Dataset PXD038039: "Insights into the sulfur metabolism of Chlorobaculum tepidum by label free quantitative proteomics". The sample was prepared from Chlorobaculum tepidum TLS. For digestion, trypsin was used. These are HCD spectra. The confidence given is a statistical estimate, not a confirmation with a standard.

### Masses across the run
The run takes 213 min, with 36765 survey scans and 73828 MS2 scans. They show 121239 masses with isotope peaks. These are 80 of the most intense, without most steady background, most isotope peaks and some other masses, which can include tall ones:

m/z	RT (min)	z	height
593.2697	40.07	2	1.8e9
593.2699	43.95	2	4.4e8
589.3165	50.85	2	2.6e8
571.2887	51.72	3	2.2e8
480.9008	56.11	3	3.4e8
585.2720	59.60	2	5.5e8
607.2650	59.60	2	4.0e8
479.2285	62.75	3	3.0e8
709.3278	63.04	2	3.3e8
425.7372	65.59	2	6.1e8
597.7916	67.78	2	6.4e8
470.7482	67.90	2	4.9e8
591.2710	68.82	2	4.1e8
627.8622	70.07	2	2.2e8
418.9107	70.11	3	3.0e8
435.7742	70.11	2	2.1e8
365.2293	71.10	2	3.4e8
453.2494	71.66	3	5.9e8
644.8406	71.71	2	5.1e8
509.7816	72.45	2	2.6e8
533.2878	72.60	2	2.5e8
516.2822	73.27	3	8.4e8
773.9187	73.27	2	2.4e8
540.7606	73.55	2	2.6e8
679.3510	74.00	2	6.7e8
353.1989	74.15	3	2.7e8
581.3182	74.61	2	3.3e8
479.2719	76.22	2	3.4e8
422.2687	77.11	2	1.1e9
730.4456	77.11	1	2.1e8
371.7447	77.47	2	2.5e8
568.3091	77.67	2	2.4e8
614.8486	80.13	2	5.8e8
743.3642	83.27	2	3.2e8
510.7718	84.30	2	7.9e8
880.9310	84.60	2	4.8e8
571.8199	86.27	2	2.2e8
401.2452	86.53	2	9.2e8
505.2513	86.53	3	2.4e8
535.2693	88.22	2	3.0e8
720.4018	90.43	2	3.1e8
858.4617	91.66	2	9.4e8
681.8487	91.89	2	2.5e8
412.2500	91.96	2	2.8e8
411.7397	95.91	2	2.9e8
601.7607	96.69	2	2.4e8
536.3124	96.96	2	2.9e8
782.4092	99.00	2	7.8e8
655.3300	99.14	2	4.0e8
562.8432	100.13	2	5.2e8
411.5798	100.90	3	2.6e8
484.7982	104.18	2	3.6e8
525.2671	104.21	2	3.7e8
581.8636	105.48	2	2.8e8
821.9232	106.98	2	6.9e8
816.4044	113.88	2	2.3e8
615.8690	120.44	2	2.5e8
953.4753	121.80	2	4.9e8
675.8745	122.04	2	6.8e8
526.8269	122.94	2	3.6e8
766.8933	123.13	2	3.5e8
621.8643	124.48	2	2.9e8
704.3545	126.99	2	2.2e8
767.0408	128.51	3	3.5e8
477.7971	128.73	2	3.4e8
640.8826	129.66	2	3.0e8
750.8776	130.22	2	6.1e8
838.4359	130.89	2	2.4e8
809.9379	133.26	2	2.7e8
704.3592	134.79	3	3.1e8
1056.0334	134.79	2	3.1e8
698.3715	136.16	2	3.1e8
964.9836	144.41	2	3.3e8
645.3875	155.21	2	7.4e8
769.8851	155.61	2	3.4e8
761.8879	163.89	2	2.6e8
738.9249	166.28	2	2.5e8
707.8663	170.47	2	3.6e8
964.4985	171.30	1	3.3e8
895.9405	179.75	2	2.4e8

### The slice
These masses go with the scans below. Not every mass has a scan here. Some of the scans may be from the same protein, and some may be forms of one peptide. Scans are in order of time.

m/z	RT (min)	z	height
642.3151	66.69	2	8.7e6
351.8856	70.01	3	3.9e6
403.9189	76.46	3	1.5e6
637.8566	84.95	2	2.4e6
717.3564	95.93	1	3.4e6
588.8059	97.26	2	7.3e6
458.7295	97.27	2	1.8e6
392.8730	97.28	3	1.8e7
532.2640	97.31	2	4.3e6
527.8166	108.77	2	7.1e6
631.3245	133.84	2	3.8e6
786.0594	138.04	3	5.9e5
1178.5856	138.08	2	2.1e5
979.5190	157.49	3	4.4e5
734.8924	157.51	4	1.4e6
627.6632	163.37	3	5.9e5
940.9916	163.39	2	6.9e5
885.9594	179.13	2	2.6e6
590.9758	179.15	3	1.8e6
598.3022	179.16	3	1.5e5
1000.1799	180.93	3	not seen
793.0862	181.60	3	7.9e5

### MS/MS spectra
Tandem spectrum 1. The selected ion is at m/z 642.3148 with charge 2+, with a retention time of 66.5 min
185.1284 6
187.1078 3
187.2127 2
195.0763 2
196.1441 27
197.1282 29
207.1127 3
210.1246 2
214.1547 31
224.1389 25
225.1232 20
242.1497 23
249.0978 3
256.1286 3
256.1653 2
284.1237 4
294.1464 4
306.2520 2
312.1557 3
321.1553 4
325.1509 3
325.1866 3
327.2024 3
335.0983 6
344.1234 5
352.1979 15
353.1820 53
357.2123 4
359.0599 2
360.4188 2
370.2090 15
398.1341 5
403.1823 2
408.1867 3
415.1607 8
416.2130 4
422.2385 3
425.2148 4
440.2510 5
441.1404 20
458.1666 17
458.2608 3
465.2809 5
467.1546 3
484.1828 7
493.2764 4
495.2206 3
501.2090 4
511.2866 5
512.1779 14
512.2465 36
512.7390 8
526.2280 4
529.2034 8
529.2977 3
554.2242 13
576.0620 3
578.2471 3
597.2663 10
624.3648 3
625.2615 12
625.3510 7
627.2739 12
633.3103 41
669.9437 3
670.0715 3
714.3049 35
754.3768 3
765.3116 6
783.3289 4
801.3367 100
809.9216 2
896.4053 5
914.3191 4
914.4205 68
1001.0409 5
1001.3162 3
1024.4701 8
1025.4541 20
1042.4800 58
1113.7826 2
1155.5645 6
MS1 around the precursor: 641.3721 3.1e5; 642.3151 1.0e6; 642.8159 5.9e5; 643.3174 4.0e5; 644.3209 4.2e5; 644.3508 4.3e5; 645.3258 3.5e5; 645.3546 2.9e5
Best candidate: QLQLSSDSSYR
Confidence: 0.99
Ion assignments:
801.3367 → y7
914.4205 → y8
1042.4800 → y9
353.1820 → b3-NH3
633.3103 → precursor-H2O²⁺
512.2465 → y4
714.3049 → y6
214.1547 → a2
224.1389 → b2-H2O
242.1497 → b2
1025.4541 → y9-NH3
225.1232 → b2-NH3
352.1979 → b3-H2O
370.2090 → b3
627.2739 → y5
512.7390 → y9-H2O²⁺
1024.4701 → y9-H2O
1155.5645 → y10
465.2809 → b4-H2O
896.4053 → y8-H2O
425.2148 → y3
783.3289 → y7-H2O
416.2130 → internal QLSS
321.1553 → y2-NH3
495.2206 → y4-NH3
408.1867 → y3-NH3
754.3768 → b7-H2O
403.1823 → internal LSSD

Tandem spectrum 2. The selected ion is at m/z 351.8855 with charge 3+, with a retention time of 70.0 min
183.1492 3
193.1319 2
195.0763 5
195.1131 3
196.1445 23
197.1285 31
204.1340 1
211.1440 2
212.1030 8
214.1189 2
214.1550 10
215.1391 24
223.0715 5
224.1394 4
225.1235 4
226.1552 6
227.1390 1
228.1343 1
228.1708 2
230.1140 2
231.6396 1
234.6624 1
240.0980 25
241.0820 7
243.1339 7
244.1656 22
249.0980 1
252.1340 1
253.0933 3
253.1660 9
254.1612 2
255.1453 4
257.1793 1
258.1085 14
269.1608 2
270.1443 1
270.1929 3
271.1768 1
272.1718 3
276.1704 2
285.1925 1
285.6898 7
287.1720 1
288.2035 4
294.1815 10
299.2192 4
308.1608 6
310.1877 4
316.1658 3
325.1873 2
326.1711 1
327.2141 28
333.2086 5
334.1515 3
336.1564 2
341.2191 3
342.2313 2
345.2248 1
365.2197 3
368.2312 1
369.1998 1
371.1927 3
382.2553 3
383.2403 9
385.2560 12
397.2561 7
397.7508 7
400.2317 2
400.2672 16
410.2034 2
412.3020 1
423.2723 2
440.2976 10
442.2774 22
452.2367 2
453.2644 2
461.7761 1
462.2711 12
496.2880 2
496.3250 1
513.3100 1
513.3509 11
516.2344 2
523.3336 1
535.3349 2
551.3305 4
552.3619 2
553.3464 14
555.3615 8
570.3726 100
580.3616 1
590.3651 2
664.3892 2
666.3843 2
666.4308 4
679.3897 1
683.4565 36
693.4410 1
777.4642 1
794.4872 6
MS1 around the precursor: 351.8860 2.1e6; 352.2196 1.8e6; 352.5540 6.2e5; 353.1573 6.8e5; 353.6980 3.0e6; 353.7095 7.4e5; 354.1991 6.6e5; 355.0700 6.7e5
Best candidate: LEQIGLRPK
Confidence: 0.99
Ion assignments:
570.3726 → y5
683.4565 → y6
327.2141 → internal GLR
240.0980 → internal EQ-H2O
215.1391 → a2
244.1656 → y2
400.2672 → y3
553.3464 → y5-NH3
258.1085 → internal EQ
462.2711 → y8-NH3²⁺
513.3509 → y4
440.2976 → internal IGLR
383.2403 → y3-NH3
285.6898 → y5²⁺
397.7508 → y7-NH3²⁺
243.1339 → b2
226.1552 → y2-H2O
794.4872 → y7-NH3
666.4308 → y6-NH3
225.1235 → b2-H2O
382.2553 → y3-H2O
270.1929 → internal LR
371.1927 → b3
254.1612 → internal RP
342.2313 → y6²⁺
230.1140 → internal EQ-CO
461.7761 → y8-H2O²⁺
227.1390 → y2-NH3
271.1768 → y7³⁺
496.3250 → y4-NH3
257.1793 → y4²⁺

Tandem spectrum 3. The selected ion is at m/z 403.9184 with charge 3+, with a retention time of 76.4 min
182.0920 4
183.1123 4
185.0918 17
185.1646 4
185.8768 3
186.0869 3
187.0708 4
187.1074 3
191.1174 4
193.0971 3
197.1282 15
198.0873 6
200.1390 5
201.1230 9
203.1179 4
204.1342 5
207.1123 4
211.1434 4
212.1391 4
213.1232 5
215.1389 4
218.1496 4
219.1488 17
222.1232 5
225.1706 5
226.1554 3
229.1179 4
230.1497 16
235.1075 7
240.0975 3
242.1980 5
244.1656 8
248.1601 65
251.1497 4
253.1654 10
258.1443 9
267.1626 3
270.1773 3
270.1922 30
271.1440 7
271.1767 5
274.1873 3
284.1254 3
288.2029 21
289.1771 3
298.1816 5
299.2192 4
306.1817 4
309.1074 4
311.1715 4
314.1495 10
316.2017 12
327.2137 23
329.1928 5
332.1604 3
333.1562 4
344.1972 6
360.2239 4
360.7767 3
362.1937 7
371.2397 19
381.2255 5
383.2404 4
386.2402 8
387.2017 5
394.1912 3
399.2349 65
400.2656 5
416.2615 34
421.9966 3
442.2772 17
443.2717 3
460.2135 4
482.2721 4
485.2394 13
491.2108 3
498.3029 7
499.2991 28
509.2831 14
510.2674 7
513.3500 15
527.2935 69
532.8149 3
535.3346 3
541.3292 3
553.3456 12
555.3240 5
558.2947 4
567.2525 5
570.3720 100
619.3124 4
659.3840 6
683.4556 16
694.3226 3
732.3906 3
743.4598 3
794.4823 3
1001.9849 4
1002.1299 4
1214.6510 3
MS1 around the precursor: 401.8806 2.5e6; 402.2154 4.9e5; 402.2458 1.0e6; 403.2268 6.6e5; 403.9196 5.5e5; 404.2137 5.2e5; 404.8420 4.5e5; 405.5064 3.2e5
Relative to scan 2, the neutral mass is about 156.10 Da heavier. Recurring here: scan 2's y2, y3, y4, y5, y6 and y7³⁺. Moved by the same mass: scan 2's b2 to 399.2349 (b3 here), b3 to 527.2935 (b4 here).
Best candidate: RLEQIGLRPK
Confidence: 0.99
Ion assignments:
570.3720 → y5
527.2935 → b4
399.2349 → b3
270.1922 → b2
499.2991 → a4
327.2137 → internal GLR
371.2397 → a3
683.4556 → y6
513.3500 → y4
509.2831 → b4-H2O
553.3456 → y5-NH3
253.1654 → b2-NH3
244.1656 → y2
510.2674 → b4-NH3
242.1980 → a2
271.1767 → y7³⁺
400.2656 → y3
381.2255 → b3-H2O
191.1174 → b3-H2O²⁺
383.2404 → y3-NH3
226.1554 → y2-H2O
794.4823 → y7-NH3

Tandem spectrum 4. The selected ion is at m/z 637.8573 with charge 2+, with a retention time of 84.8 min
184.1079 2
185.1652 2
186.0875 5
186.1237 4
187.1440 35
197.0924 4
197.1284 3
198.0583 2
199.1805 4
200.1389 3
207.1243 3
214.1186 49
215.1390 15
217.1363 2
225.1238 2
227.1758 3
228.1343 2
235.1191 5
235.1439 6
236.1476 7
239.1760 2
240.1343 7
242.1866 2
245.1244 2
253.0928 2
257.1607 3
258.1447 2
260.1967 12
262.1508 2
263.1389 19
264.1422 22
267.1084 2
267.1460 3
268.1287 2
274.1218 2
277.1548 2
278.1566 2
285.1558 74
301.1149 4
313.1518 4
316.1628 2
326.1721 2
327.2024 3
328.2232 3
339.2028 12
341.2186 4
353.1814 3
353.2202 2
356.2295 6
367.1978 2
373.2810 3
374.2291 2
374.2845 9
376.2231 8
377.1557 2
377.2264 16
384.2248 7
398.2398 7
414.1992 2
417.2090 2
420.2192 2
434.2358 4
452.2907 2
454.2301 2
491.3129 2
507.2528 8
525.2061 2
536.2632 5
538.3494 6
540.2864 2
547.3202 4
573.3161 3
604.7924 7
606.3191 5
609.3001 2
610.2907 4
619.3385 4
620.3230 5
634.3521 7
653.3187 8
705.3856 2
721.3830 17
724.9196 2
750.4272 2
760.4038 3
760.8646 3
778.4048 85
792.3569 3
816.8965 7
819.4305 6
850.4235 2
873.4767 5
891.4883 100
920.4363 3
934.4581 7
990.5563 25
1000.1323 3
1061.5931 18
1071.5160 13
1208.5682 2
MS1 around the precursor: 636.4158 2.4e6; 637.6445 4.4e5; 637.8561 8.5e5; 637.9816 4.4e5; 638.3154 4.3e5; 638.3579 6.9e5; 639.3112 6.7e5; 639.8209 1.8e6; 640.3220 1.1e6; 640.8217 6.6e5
Best candidate: VNAVLGSSITASR
Confidence: 0.99
Ion assignments:
891.4883 → y9
778.4048 → y8
285.1558 → b3
214.1186 → b2
187.1440 → internal IT-CO
990.5563 → y10
1061.5931 → y11
721.3830 → y7
215.1390 → internal IT
384.2248 → b4
240.1343 → internal LGS-H2O
634.3521 → y6
398.2398 → internal NAVL
356.2295 → a4
186.0875 → internal NA
873.4767 → y9-H2O
197.0924 → b2-NH3
547.3202 → y5
434.2358 → y4
186.1237 → a2
341.2186 → internal AVLG
257.1607 → a3
197.1284 → internal IT-H2O
267.1460 → b3-H2O
417.2090 → y4-NH3
367.1978 → b4-NH3
258.1447 → internal LGS
245.1244 → y2-NH3
262.1508 → y2
268.1287 → b3-NH3
316.1628 → y3-NH3

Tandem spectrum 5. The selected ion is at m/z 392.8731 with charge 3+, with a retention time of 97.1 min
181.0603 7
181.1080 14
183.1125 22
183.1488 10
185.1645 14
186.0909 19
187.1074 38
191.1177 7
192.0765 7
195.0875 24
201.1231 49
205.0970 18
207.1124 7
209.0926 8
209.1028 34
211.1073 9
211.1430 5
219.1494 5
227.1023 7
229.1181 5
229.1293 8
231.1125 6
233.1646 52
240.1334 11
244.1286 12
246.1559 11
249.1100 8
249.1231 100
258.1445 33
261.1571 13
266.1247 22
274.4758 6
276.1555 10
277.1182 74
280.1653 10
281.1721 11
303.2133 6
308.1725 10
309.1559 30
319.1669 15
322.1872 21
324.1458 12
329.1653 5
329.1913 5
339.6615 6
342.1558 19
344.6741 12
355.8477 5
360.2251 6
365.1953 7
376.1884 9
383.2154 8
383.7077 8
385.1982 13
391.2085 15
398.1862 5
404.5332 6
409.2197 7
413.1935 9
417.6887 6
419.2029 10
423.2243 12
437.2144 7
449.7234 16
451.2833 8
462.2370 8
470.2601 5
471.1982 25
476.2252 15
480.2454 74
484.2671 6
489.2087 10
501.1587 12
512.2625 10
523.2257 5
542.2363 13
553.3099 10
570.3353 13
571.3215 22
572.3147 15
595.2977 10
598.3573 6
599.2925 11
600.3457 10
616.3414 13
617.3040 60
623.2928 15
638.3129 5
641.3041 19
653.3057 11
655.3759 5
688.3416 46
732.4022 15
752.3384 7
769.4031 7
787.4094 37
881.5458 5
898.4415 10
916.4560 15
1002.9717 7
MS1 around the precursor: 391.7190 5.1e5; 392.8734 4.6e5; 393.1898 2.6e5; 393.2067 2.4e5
Best candidate: LFEVAHGFEK
Confidence: 0.99
Ion assignments:
480.2454 → y4
617.3040 → y5
233.1646 → a2
688.3416 → y6
787.4094 → y7
258.1445 → y2-H2O
309.1559 → y5²⁺
471.1982 → internal HGFE
266.1247 → internal AHG
342.1558 → internal HGF
449.7234 → y8-H2O²⁺
916.4560 → y8
261.1571 → b2
423.2243 → y3
344.6741 → y6²⁺
599.2925 → y5-H2O
898.4415 → y8-H2O
308.1725 → internal VAH
276.1555 → y2
413.1935 → internal AHGF
376.1884 → internal FEV
462.2370 → y4-H2O
769.4031 → y7-H2O
437.2144 → internal EVAH
365.1953 → internal VAHG

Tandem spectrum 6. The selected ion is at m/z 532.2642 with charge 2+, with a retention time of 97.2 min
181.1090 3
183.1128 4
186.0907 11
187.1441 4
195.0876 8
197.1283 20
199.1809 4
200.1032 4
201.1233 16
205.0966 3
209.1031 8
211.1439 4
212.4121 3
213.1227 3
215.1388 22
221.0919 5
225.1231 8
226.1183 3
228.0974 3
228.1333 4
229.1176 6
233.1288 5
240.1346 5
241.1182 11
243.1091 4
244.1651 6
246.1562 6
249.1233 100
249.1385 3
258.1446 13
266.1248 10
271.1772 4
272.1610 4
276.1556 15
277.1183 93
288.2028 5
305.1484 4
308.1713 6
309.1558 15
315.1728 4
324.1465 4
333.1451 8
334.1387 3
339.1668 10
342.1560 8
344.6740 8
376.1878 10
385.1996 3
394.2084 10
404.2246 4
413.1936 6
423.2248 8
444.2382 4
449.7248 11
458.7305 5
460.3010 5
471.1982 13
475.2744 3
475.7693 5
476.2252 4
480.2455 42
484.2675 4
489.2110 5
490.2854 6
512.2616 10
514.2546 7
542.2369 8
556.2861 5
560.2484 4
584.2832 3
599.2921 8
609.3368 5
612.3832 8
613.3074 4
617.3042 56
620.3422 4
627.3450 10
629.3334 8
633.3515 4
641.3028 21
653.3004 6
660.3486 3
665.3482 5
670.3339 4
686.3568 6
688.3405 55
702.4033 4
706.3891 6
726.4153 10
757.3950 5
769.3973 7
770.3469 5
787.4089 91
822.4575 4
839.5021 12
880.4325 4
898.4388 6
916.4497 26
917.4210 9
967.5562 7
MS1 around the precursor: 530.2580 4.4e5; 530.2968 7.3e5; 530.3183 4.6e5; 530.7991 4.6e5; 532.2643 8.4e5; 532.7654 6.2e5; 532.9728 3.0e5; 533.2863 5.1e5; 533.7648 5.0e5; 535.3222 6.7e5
Against scan 5, the neutral mass is about 113.08 Da lighter. The two peak together, so the shorter may have broken off the longer in the ion source. The peaks in common include that scan's y3, y4, y5, y5²⁺, y6, y6²⁺, y7 and y8.
Best candidate: FEVAHGFEK
Confidence: 0.99
Ion assignments:
249.1233 → a2
277.1183 → b2
787.4089 → y7
617.3042 → y5
688.3405 → y6
480.2455 → y4
916.4497 → y8
641.3028 → b6
201.1233 → internal EV-CO
309.1558 → y5²⁺
276.1556 → y2
258.1446 → y2-H2O
471.1982 → internal HGFE
449.7248 → y8-H2O²⁺
266.1248 → internal AHG
394.2084 → y7²⁺
376.1878 → b3
917.4210 → b8
423.2248 → y3
209.1031 → internal AH
195.0876 → internal HG
599.2921 → y5-H2O
342.1560 → internal HGF
344.6740 → y6²⁺
769.3973 → y7-H2O
229.1176 → internal EV
308.1713 → internal VAH
898.4388 → y8-H2O
413.1936 → internal AHGF
458.7305 → y8²⁺
556.2861 → a5
670.3339 → y6-H2O
613.3074 → a6
334.1387 → internal GFE
385.1996 → y7-H2O²⁺
205.0966 → internal GF
181.1090 → internal AH-CO
584.2832 → b5

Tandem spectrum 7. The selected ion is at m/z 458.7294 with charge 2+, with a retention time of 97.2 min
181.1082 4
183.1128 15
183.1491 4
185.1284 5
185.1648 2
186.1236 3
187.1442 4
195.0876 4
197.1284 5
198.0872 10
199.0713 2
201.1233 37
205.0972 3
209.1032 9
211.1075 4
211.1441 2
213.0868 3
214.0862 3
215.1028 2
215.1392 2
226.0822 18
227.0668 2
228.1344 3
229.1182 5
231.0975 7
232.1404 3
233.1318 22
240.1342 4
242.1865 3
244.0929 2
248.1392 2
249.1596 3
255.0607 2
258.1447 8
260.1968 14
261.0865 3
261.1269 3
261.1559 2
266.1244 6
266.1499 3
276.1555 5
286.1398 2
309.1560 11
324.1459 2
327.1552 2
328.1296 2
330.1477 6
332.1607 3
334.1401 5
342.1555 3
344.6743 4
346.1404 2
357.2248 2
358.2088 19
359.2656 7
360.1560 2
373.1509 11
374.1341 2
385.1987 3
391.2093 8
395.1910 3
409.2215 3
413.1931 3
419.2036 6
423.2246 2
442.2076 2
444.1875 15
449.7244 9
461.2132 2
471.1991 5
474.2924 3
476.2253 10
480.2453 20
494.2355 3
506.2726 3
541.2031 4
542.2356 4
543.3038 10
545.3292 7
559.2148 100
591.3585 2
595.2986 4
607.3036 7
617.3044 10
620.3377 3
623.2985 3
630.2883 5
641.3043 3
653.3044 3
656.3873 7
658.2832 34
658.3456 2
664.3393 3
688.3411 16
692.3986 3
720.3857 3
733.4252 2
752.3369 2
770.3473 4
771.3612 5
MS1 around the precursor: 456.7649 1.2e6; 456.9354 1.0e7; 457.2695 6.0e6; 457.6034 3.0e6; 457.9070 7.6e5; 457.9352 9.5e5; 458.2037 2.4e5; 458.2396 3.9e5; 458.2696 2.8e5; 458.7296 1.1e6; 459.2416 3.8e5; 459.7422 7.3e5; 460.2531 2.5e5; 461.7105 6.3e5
Relative to scan 6, the neutral mass is about 147.07 Da lighter. Shared peaks include scan 6's y2, y3, y4, y5, y5²⁺, y6 and y6²⁺. Shifted by that mass: that scan's b3 to 229.1182 (b2 here), b6 to 494.2355 (b5 here), b8 to 770.3473 (b7 here).
Best candidate: EVAHGFEK
Confidence: 0.99
Ion assignments:
201.1233 → a2
480.2453 → y4
688.3411 → y6
309.1560 → y5²⁺
617.3044 → y5
476.2253 → b5-H2O
449.7244 → precursor-H2O²⁺
258.1447 → y2-H2O
419.2036 → b4-H2O
266.1244 → internal AHG
229.1182 → b2
471.1991 → internal HGFE
276.1555 → y2
334.1401 → internal GFE
344.6743 → y6²⁺
211.1075 → b2-H2O
770.3473 → b7
342.1555 → internal HGF
623.2985 → b6-H2O
413.1931 → internal AHGF
641.3043 → b6
494.2355 → b5
423.2246 → y3
752.3369 → b7-H2O

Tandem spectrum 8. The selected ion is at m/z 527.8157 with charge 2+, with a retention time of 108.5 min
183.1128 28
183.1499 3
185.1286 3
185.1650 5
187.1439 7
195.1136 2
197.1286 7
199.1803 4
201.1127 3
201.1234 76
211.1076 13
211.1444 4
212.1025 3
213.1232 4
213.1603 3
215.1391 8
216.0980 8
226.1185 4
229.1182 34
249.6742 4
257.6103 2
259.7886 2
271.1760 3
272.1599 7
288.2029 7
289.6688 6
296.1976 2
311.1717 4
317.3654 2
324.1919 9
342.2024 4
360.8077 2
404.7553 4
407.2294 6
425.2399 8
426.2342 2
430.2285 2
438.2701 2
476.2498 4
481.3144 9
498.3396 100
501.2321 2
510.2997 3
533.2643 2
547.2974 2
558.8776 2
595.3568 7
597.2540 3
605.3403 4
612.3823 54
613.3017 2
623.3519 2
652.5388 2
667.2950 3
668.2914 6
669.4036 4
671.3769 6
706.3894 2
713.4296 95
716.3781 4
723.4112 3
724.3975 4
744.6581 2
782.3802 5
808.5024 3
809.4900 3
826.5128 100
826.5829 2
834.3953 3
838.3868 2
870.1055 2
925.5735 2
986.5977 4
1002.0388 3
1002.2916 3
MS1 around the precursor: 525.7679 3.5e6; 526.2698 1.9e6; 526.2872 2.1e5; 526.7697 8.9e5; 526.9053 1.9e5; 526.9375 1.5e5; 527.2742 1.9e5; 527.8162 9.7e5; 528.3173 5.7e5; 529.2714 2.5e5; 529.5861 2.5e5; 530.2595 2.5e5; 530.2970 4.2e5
Best candidate: EVLTNPLIR
Confidence: 0.99
Ion assignments:
498.3396 → y4
826.5128 → y7
713.4296 → y6
201.1234 → a2
612.3823 → y5
229.1182 → b2
211.1076 → b2-H2O
324.1919 → b3-H2O
481.3144 → y4-NH3
216.0980 → internal TN
425.2399 → b4-H2O
215.1391 → internal LT
288.2029 → y2
595.3568 → y5-NH3
187.1439 → internal LT-CO
197.1286 → internal LT-H2O
185.1650 → internal VL-CO
211.1444 → internal PL
404.7553 → y7-H2O²⁺
342.2024 → b3
249.6742 → y4²⁺
808.5024 → y7-H2O
809.4900 → y7-NH3
213.1603 → internal VL
271.1760 → y2-NH3
183.1499 → internal PL-CO
212.1025 → internal NP
438.2701 → internal NPLI
426.2342 → internal LTNP
925.5735 → y8

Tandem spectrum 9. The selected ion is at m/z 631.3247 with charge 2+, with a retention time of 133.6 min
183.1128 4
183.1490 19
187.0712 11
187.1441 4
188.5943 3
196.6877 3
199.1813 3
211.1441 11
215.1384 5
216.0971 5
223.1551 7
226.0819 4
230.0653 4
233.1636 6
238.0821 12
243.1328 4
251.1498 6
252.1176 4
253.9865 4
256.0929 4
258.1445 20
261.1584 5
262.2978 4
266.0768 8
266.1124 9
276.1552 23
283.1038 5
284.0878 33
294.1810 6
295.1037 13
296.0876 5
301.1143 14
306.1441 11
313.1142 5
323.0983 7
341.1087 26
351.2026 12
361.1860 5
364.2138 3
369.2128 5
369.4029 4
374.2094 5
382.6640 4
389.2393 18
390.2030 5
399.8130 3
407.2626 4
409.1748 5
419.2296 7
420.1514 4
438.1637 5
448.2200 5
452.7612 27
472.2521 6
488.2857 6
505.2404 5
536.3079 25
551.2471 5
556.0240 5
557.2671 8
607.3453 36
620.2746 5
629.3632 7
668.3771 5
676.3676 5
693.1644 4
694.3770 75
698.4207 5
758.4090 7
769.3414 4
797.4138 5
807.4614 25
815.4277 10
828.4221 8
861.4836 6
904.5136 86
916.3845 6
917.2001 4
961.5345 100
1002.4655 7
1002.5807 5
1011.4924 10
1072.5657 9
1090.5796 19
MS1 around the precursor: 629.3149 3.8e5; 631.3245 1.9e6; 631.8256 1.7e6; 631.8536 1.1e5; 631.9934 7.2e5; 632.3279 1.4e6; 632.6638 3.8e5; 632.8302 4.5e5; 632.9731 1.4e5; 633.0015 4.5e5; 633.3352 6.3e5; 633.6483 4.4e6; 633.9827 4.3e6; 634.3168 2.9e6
Best candidate: GNEGPLSAFLEK
Confidence: 0.99
Ion assignments:
961.5345 → y9
904.5136 → y8
694.3770 → y6
607.3453 → y5
284.0878 → b3-NH3
452.7612 → y8²⁺
341.1087 → b4-NH3
807.4614 → y7
536.3079 → y4
276.1552 → y2
258.1445 → y2-H2O
1090.5796 → y10
183.1490 → internal PL-CO
389.2393 → y3
301.1143 → b3
187.0712 → internal EG
211.1441 → internal PL
306.1441 → internal SAF
1072.5657 → y10-H2O
419.2296 → internal LSAF
629.3632 → internal PLSAFL
233.1636 → internal FL-CO
676.3676 → y6-H2O
551.2471 → b6-NH3
369.2128 → internal PLSA
283.1038 → b3-H2O
215.1384 → internal LE-CO
438.1637 → b5-NH3
390.2030 → internal FLE
261.1584 → internal FL
243.1328 → internal LE

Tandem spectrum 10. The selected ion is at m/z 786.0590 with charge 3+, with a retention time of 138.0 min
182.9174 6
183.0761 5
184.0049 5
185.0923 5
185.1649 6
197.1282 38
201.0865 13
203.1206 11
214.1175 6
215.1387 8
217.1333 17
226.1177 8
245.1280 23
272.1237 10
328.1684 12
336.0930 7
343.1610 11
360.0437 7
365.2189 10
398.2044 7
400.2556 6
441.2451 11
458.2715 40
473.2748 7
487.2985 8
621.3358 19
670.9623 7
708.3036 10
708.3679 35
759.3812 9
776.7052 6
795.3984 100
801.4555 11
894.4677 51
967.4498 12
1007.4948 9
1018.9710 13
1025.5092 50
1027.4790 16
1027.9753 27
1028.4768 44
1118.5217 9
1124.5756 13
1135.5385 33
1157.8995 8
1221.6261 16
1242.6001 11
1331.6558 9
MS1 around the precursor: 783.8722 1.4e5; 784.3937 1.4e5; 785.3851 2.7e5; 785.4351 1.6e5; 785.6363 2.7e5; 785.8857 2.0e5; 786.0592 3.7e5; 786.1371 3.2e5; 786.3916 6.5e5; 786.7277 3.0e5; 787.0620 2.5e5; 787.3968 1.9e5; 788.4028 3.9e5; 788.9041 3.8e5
Best candidate: LYGYNNLEPAPVMVSSYPVSR
Confidence: 0.90
Ion assignments:
795.3984 → y7
894.4677 → y8
1025.5092 → y9
458.2715 → y4
197.1282 → internal PV
708.3679 → y6
1135.5385 → b10
245.1280 → y2-NH3
621.3358 → y5
1221.6261 → y11
1124.5756 → y10
967.4498 → b8
328.1684 → internal PVM
441.2451 → y4-NH3
708.3036 → b6-NH3
365.2189 → internal PAPV
1331.6558 → b12
1118.5217 → b10-NH3
1007.4948 → y9-H2O
398.2044 → y7²⁺

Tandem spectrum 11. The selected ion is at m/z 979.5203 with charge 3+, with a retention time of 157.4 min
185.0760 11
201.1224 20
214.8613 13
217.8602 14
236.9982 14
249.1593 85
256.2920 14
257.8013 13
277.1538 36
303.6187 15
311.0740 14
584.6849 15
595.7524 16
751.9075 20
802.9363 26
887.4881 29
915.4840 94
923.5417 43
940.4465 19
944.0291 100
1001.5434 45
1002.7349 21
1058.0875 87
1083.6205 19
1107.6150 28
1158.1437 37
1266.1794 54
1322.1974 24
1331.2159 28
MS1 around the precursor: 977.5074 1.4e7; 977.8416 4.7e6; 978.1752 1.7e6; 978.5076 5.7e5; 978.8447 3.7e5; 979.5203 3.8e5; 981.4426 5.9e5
Best candidate: YLETDTVLDIAVTPNRPDALSHLGVAR
Confidence: 0.90
Ion assignments:
944.0291 → y18²⁺
1058.0875 → y20²⁺
249.1593 → a2
1266.1794 → y24²⁺
1001.5434 → y19²⁺
923.5417 → y9
1158.1437 → y22²⁺
277.1538 → b2
887.4881 → y17²⁺
1107.6150 → y21²⁺
1322.1974 → y25-NH3²⁺
751.9075 → y14²⁺
201.1224 → internal TV

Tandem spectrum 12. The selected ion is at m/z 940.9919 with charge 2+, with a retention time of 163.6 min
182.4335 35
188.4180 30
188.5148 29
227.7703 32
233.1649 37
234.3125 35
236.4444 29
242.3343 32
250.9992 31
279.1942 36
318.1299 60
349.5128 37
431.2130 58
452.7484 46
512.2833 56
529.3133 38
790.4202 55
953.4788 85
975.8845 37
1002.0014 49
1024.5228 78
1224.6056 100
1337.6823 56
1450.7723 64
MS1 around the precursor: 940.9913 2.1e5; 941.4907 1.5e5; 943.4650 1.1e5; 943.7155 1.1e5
Best candidate: TTDILLEAAYFNPASVR
Confidence: 0.99
Ion assignments:
1224.6056 → y11
953.4788 → y8
1024.5228 → y9
1450.7723 → y13
318.1299 → b3
431.2130 → b4
1337.6823 → y12
512.2833 → y5-NH3
790.4202 → y7
529.3133 → y5

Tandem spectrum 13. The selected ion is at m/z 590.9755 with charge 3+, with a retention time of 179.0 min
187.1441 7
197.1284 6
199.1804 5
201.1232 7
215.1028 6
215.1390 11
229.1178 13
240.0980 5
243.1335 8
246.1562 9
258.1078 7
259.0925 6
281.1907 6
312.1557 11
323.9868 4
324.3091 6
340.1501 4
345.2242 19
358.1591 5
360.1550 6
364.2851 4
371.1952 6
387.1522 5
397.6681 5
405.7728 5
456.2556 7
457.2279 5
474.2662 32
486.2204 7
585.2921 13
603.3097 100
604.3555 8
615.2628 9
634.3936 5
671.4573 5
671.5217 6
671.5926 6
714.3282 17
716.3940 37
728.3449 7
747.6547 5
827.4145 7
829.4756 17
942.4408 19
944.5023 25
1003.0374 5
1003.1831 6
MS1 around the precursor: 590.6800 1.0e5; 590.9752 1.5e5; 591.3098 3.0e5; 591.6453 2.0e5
Best candidate: VDIEQEIDLIEEVAR
Confidence: 0.99
Ion assignments:
603.3097 → y5
716.3940 → y6
474.2662 → y4
944.5023 → y8
345.2242 → y3
942.4408 → b8
829.4756 → y7
714.3282 → b6
585.2921 → b5
229.1178 → internal DI
215.1390 → internal IE-CO
246.1562 → y2
243.1335 → internal IE
456.2556 → y4-H2O
201.1232 → internal DI-CO
827.4145 → b7
486.2204 → internal DIEQ
258.1078 → internal EQ
215.1028 → b2
371.1952 → internal IEQ
259.0925 → internal EE
358.1591 → internal DIE
240.0980 → internal EQ-H2O
387.1522 → internal EQE
457.2279 → b4
340.1501 → internal DIE-H2O

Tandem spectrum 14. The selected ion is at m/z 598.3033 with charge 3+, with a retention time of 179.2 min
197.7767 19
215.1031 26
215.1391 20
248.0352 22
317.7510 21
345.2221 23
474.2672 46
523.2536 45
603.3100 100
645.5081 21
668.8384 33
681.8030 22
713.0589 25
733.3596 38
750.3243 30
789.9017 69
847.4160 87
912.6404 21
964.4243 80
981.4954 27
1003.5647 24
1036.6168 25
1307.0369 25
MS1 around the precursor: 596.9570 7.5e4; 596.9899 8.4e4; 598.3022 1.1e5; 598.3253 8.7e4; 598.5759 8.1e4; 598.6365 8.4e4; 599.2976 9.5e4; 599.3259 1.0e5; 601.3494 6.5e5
Compared with scan 13, the neutral mass is about 21.98 Da heavier. Shared peaks include scan 13's b2, y3, y4 and y5. Moved by the same mass: that scan's b8 to 964.4243.
Best candidate: VDIEQEIDLIEEVAR and a sodium ion in place of a proton (+21.982 Da), position not fixed by the fragments
Confidence: 0.90
Ion assignments:
603.3100 → y5
847.4160 → y14²⁺
964.4243 → b8
789.9017 → y13²⁺
474.2672 → y4
733.3596 → y12²⁺
668.8384 → y11²⁺
215.1031 → b2
345.2221 → y3

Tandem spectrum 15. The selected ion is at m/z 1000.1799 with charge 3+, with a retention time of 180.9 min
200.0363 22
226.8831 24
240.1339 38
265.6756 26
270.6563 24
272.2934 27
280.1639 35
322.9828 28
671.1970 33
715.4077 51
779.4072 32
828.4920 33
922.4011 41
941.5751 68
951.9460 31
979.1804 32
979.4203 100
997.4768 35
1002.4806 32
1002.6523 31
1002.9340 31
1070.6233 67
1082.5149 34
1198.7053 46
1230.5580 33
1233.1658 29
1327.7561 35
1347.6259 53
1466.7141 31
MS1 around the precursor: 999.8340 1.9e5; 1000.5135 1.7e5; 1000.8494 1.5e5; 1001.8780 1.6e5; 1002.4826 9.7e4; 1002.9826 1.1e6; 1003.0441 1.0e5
Best candidate: [Gln->pyro-Glu]-QPEAGRGNEGPLSAFLEKELLSM[Oxidation]VITGR
Confidence: 0.60
Ion assignments:
979.4203 → b10
941.5751 → y9-CH4SO
1070.6233 → y10-CH4SO
1347.6259 → b14
715.4077 → y7-CH4SO
1198.7053 → y11-CH4SO
922.4011 → b9
1327.7561 → y12-CH4SO
997.4768 → b19²⁺
828.4920 → y8-CH4SO
779.4072 → y7

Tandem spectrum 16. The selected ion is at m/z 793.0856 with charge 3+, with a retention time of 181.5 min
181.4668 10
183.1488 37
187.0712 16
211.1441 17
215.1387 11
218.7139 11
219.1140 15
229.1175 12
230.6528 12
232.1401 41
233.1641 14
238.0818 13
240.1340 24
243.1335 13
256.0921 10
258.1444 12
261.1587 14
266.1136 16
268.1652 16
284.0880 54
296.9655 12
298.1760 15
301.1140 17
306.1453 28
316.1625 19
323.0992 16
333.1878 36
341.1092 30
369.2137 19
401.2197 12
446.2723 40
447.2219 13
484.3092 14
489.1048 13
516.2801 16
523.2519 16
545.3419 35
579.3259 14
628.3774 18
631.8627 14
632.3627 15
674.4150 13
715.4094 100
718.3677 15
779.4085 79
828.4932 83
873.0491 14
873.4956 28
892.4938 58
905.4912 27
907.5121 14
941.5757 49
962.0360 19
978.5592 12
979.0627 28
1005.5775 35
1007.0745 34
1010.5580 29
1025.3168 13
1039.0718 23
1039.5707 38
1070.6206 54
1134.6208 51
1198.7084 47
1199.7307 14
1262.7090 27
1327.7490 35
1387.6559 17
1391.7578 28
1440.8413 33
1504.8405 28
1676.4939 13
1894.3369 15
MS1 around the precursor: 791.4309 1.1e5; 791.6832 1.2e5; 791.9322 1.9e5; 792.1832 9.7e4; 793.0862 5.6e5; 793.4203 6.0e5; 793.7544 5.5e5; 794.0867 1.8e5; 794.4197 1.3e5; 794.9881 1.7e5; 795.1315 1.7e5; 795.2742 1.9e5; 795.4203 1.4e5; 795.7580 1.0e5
Compared with scan 9, the neutral mass is about 1115.60 Da heavier. Shared peaks include that scan's b3. Moved by the same mass, divided by the ion's charge: that scan's y2 to 1391.7578 (y12 here), y3 to 1504.8405 (y13 here), y8²⁺ to 1010.5580 (y18²⁺ here).
Best candidate: GNEGPLSAFLEKELLSM[Oxidation]VITGR
Confidence: 0.98
Ion assignments:
715.4094 → y7-CH4SO
828.4932 → y8-CH4SO
779.4085 → y7
892.4938 → y8
284.0880 → b3-NH3
1070.6206 → y10-CH4SO
1134.6208 → y10
941.5757 → y9-CH4SO
1198.7084 → y11-CH4SO
232.1401 → y2
446.2723 → y4
1039.5707 → y19²⁺ iso1
333.1878 → y3
545.3419 → y5
1005.5775 → y9
1007.0745 → y19-CH4SO²⁺
1440.8413 → y13-CH4SO
341.1092 → b4-NH3
1010.5580 → y18²⁺
306.1453 → internal SAF
1504.8405 → y13
979.0627 → y18-CH4SO²⁺ iso1
1391.7578 → y12
873.4956 → y16-CH4SO²⁺
1262.7090 → y11
905.4912 → y16²⁺
1039.0718 → y19²⁺
316.1625 → y3-NH3
962.0360 → y17²⁺
369.2137 → internal PLSA
628.3774 → y6-CH4SO
301.1140 → b3
516.2801 → internal PLSAF
268.1652 → internal GPL
298.1760 → internal PLS
632.3627 → y11²⁺ iso1
631.8627 → y11²⁺
484.3092 → internal KELL
978.5592 → y18-CH4SO²⁺

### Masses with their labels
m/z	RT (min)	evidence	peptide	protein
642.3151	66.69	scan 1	QLQLSSDSSYR	pheT
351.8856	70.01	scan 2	LEQIGLRPK	pheT
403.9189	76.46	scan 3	RLEQIGLRPK	pheT
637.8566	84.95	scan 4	VNAVLGSSITASR	pheT
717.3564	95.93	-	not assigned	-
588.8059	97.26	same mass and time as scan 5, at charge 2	LFEVAHGFEK	pheT
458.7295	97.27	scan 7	EVAHGFEK	pheT
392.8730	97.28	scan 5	LFEVAHGFEK	pheT
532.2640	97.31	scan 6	FEVAHGFEK	pheT
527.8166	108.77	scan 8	EVLTNPLIR	pheT
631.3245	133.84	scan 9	GNEGPLSAFLEK	pheT
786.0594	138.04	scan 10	LYGYNNLEPAPVMVSSYPVSR	pheT
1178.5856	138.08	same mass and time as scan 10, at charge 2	LYGYNNLEPAPVMVSSYPVSR	pheT
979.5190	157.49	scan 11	YLETDTVLDIAVTPNRPDALSHLGVAR	pheT
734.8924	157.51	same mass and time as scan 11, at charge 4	YLETDTVLDIAVTPNRPDALSHLGVAR	pheT
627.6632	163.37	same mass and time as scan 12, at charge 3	TTDILLEAAYFNPASVR	pheT
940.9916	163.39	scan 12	TTDILLEAAYFNPASVR	pheT
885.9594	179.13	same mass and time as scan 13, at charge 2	VDIEQEIDLIEEVAR	pheT
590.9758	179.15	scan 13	VDIEQEIDLIEEVAR	pheT
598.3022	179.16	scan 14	VDIEQEIDLIEEVAR plus a sodium ion in place of a proton (+21.982 Da), site not determined	pheT
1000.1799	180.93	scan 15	[Gln->pyro-Glu]-QPEAGRGNEGPLSAFLEKELLSM[Oxidation]VITGR (uncertain)	pheT, if the peptide is right
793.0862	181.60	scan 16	GNEGPLSAFLEKELLSM[Oxidation]VITGR	pheT

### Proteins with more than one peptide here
- Scans 1, 2, 3, 4, 5, 6, 7, 8, 9, 10, 11, 12, 13, 14 and 16: 14 peptides of Phenylalanine--tRNA ligase beta subunit (pheT, Q8KEF9). These scans cover residues 155-181, 237-246, 328-344, 349-359, 411-423, 457-492, 513-521, 571-580 and 587-608 of its 810 residues. Scan 15 may belong here too.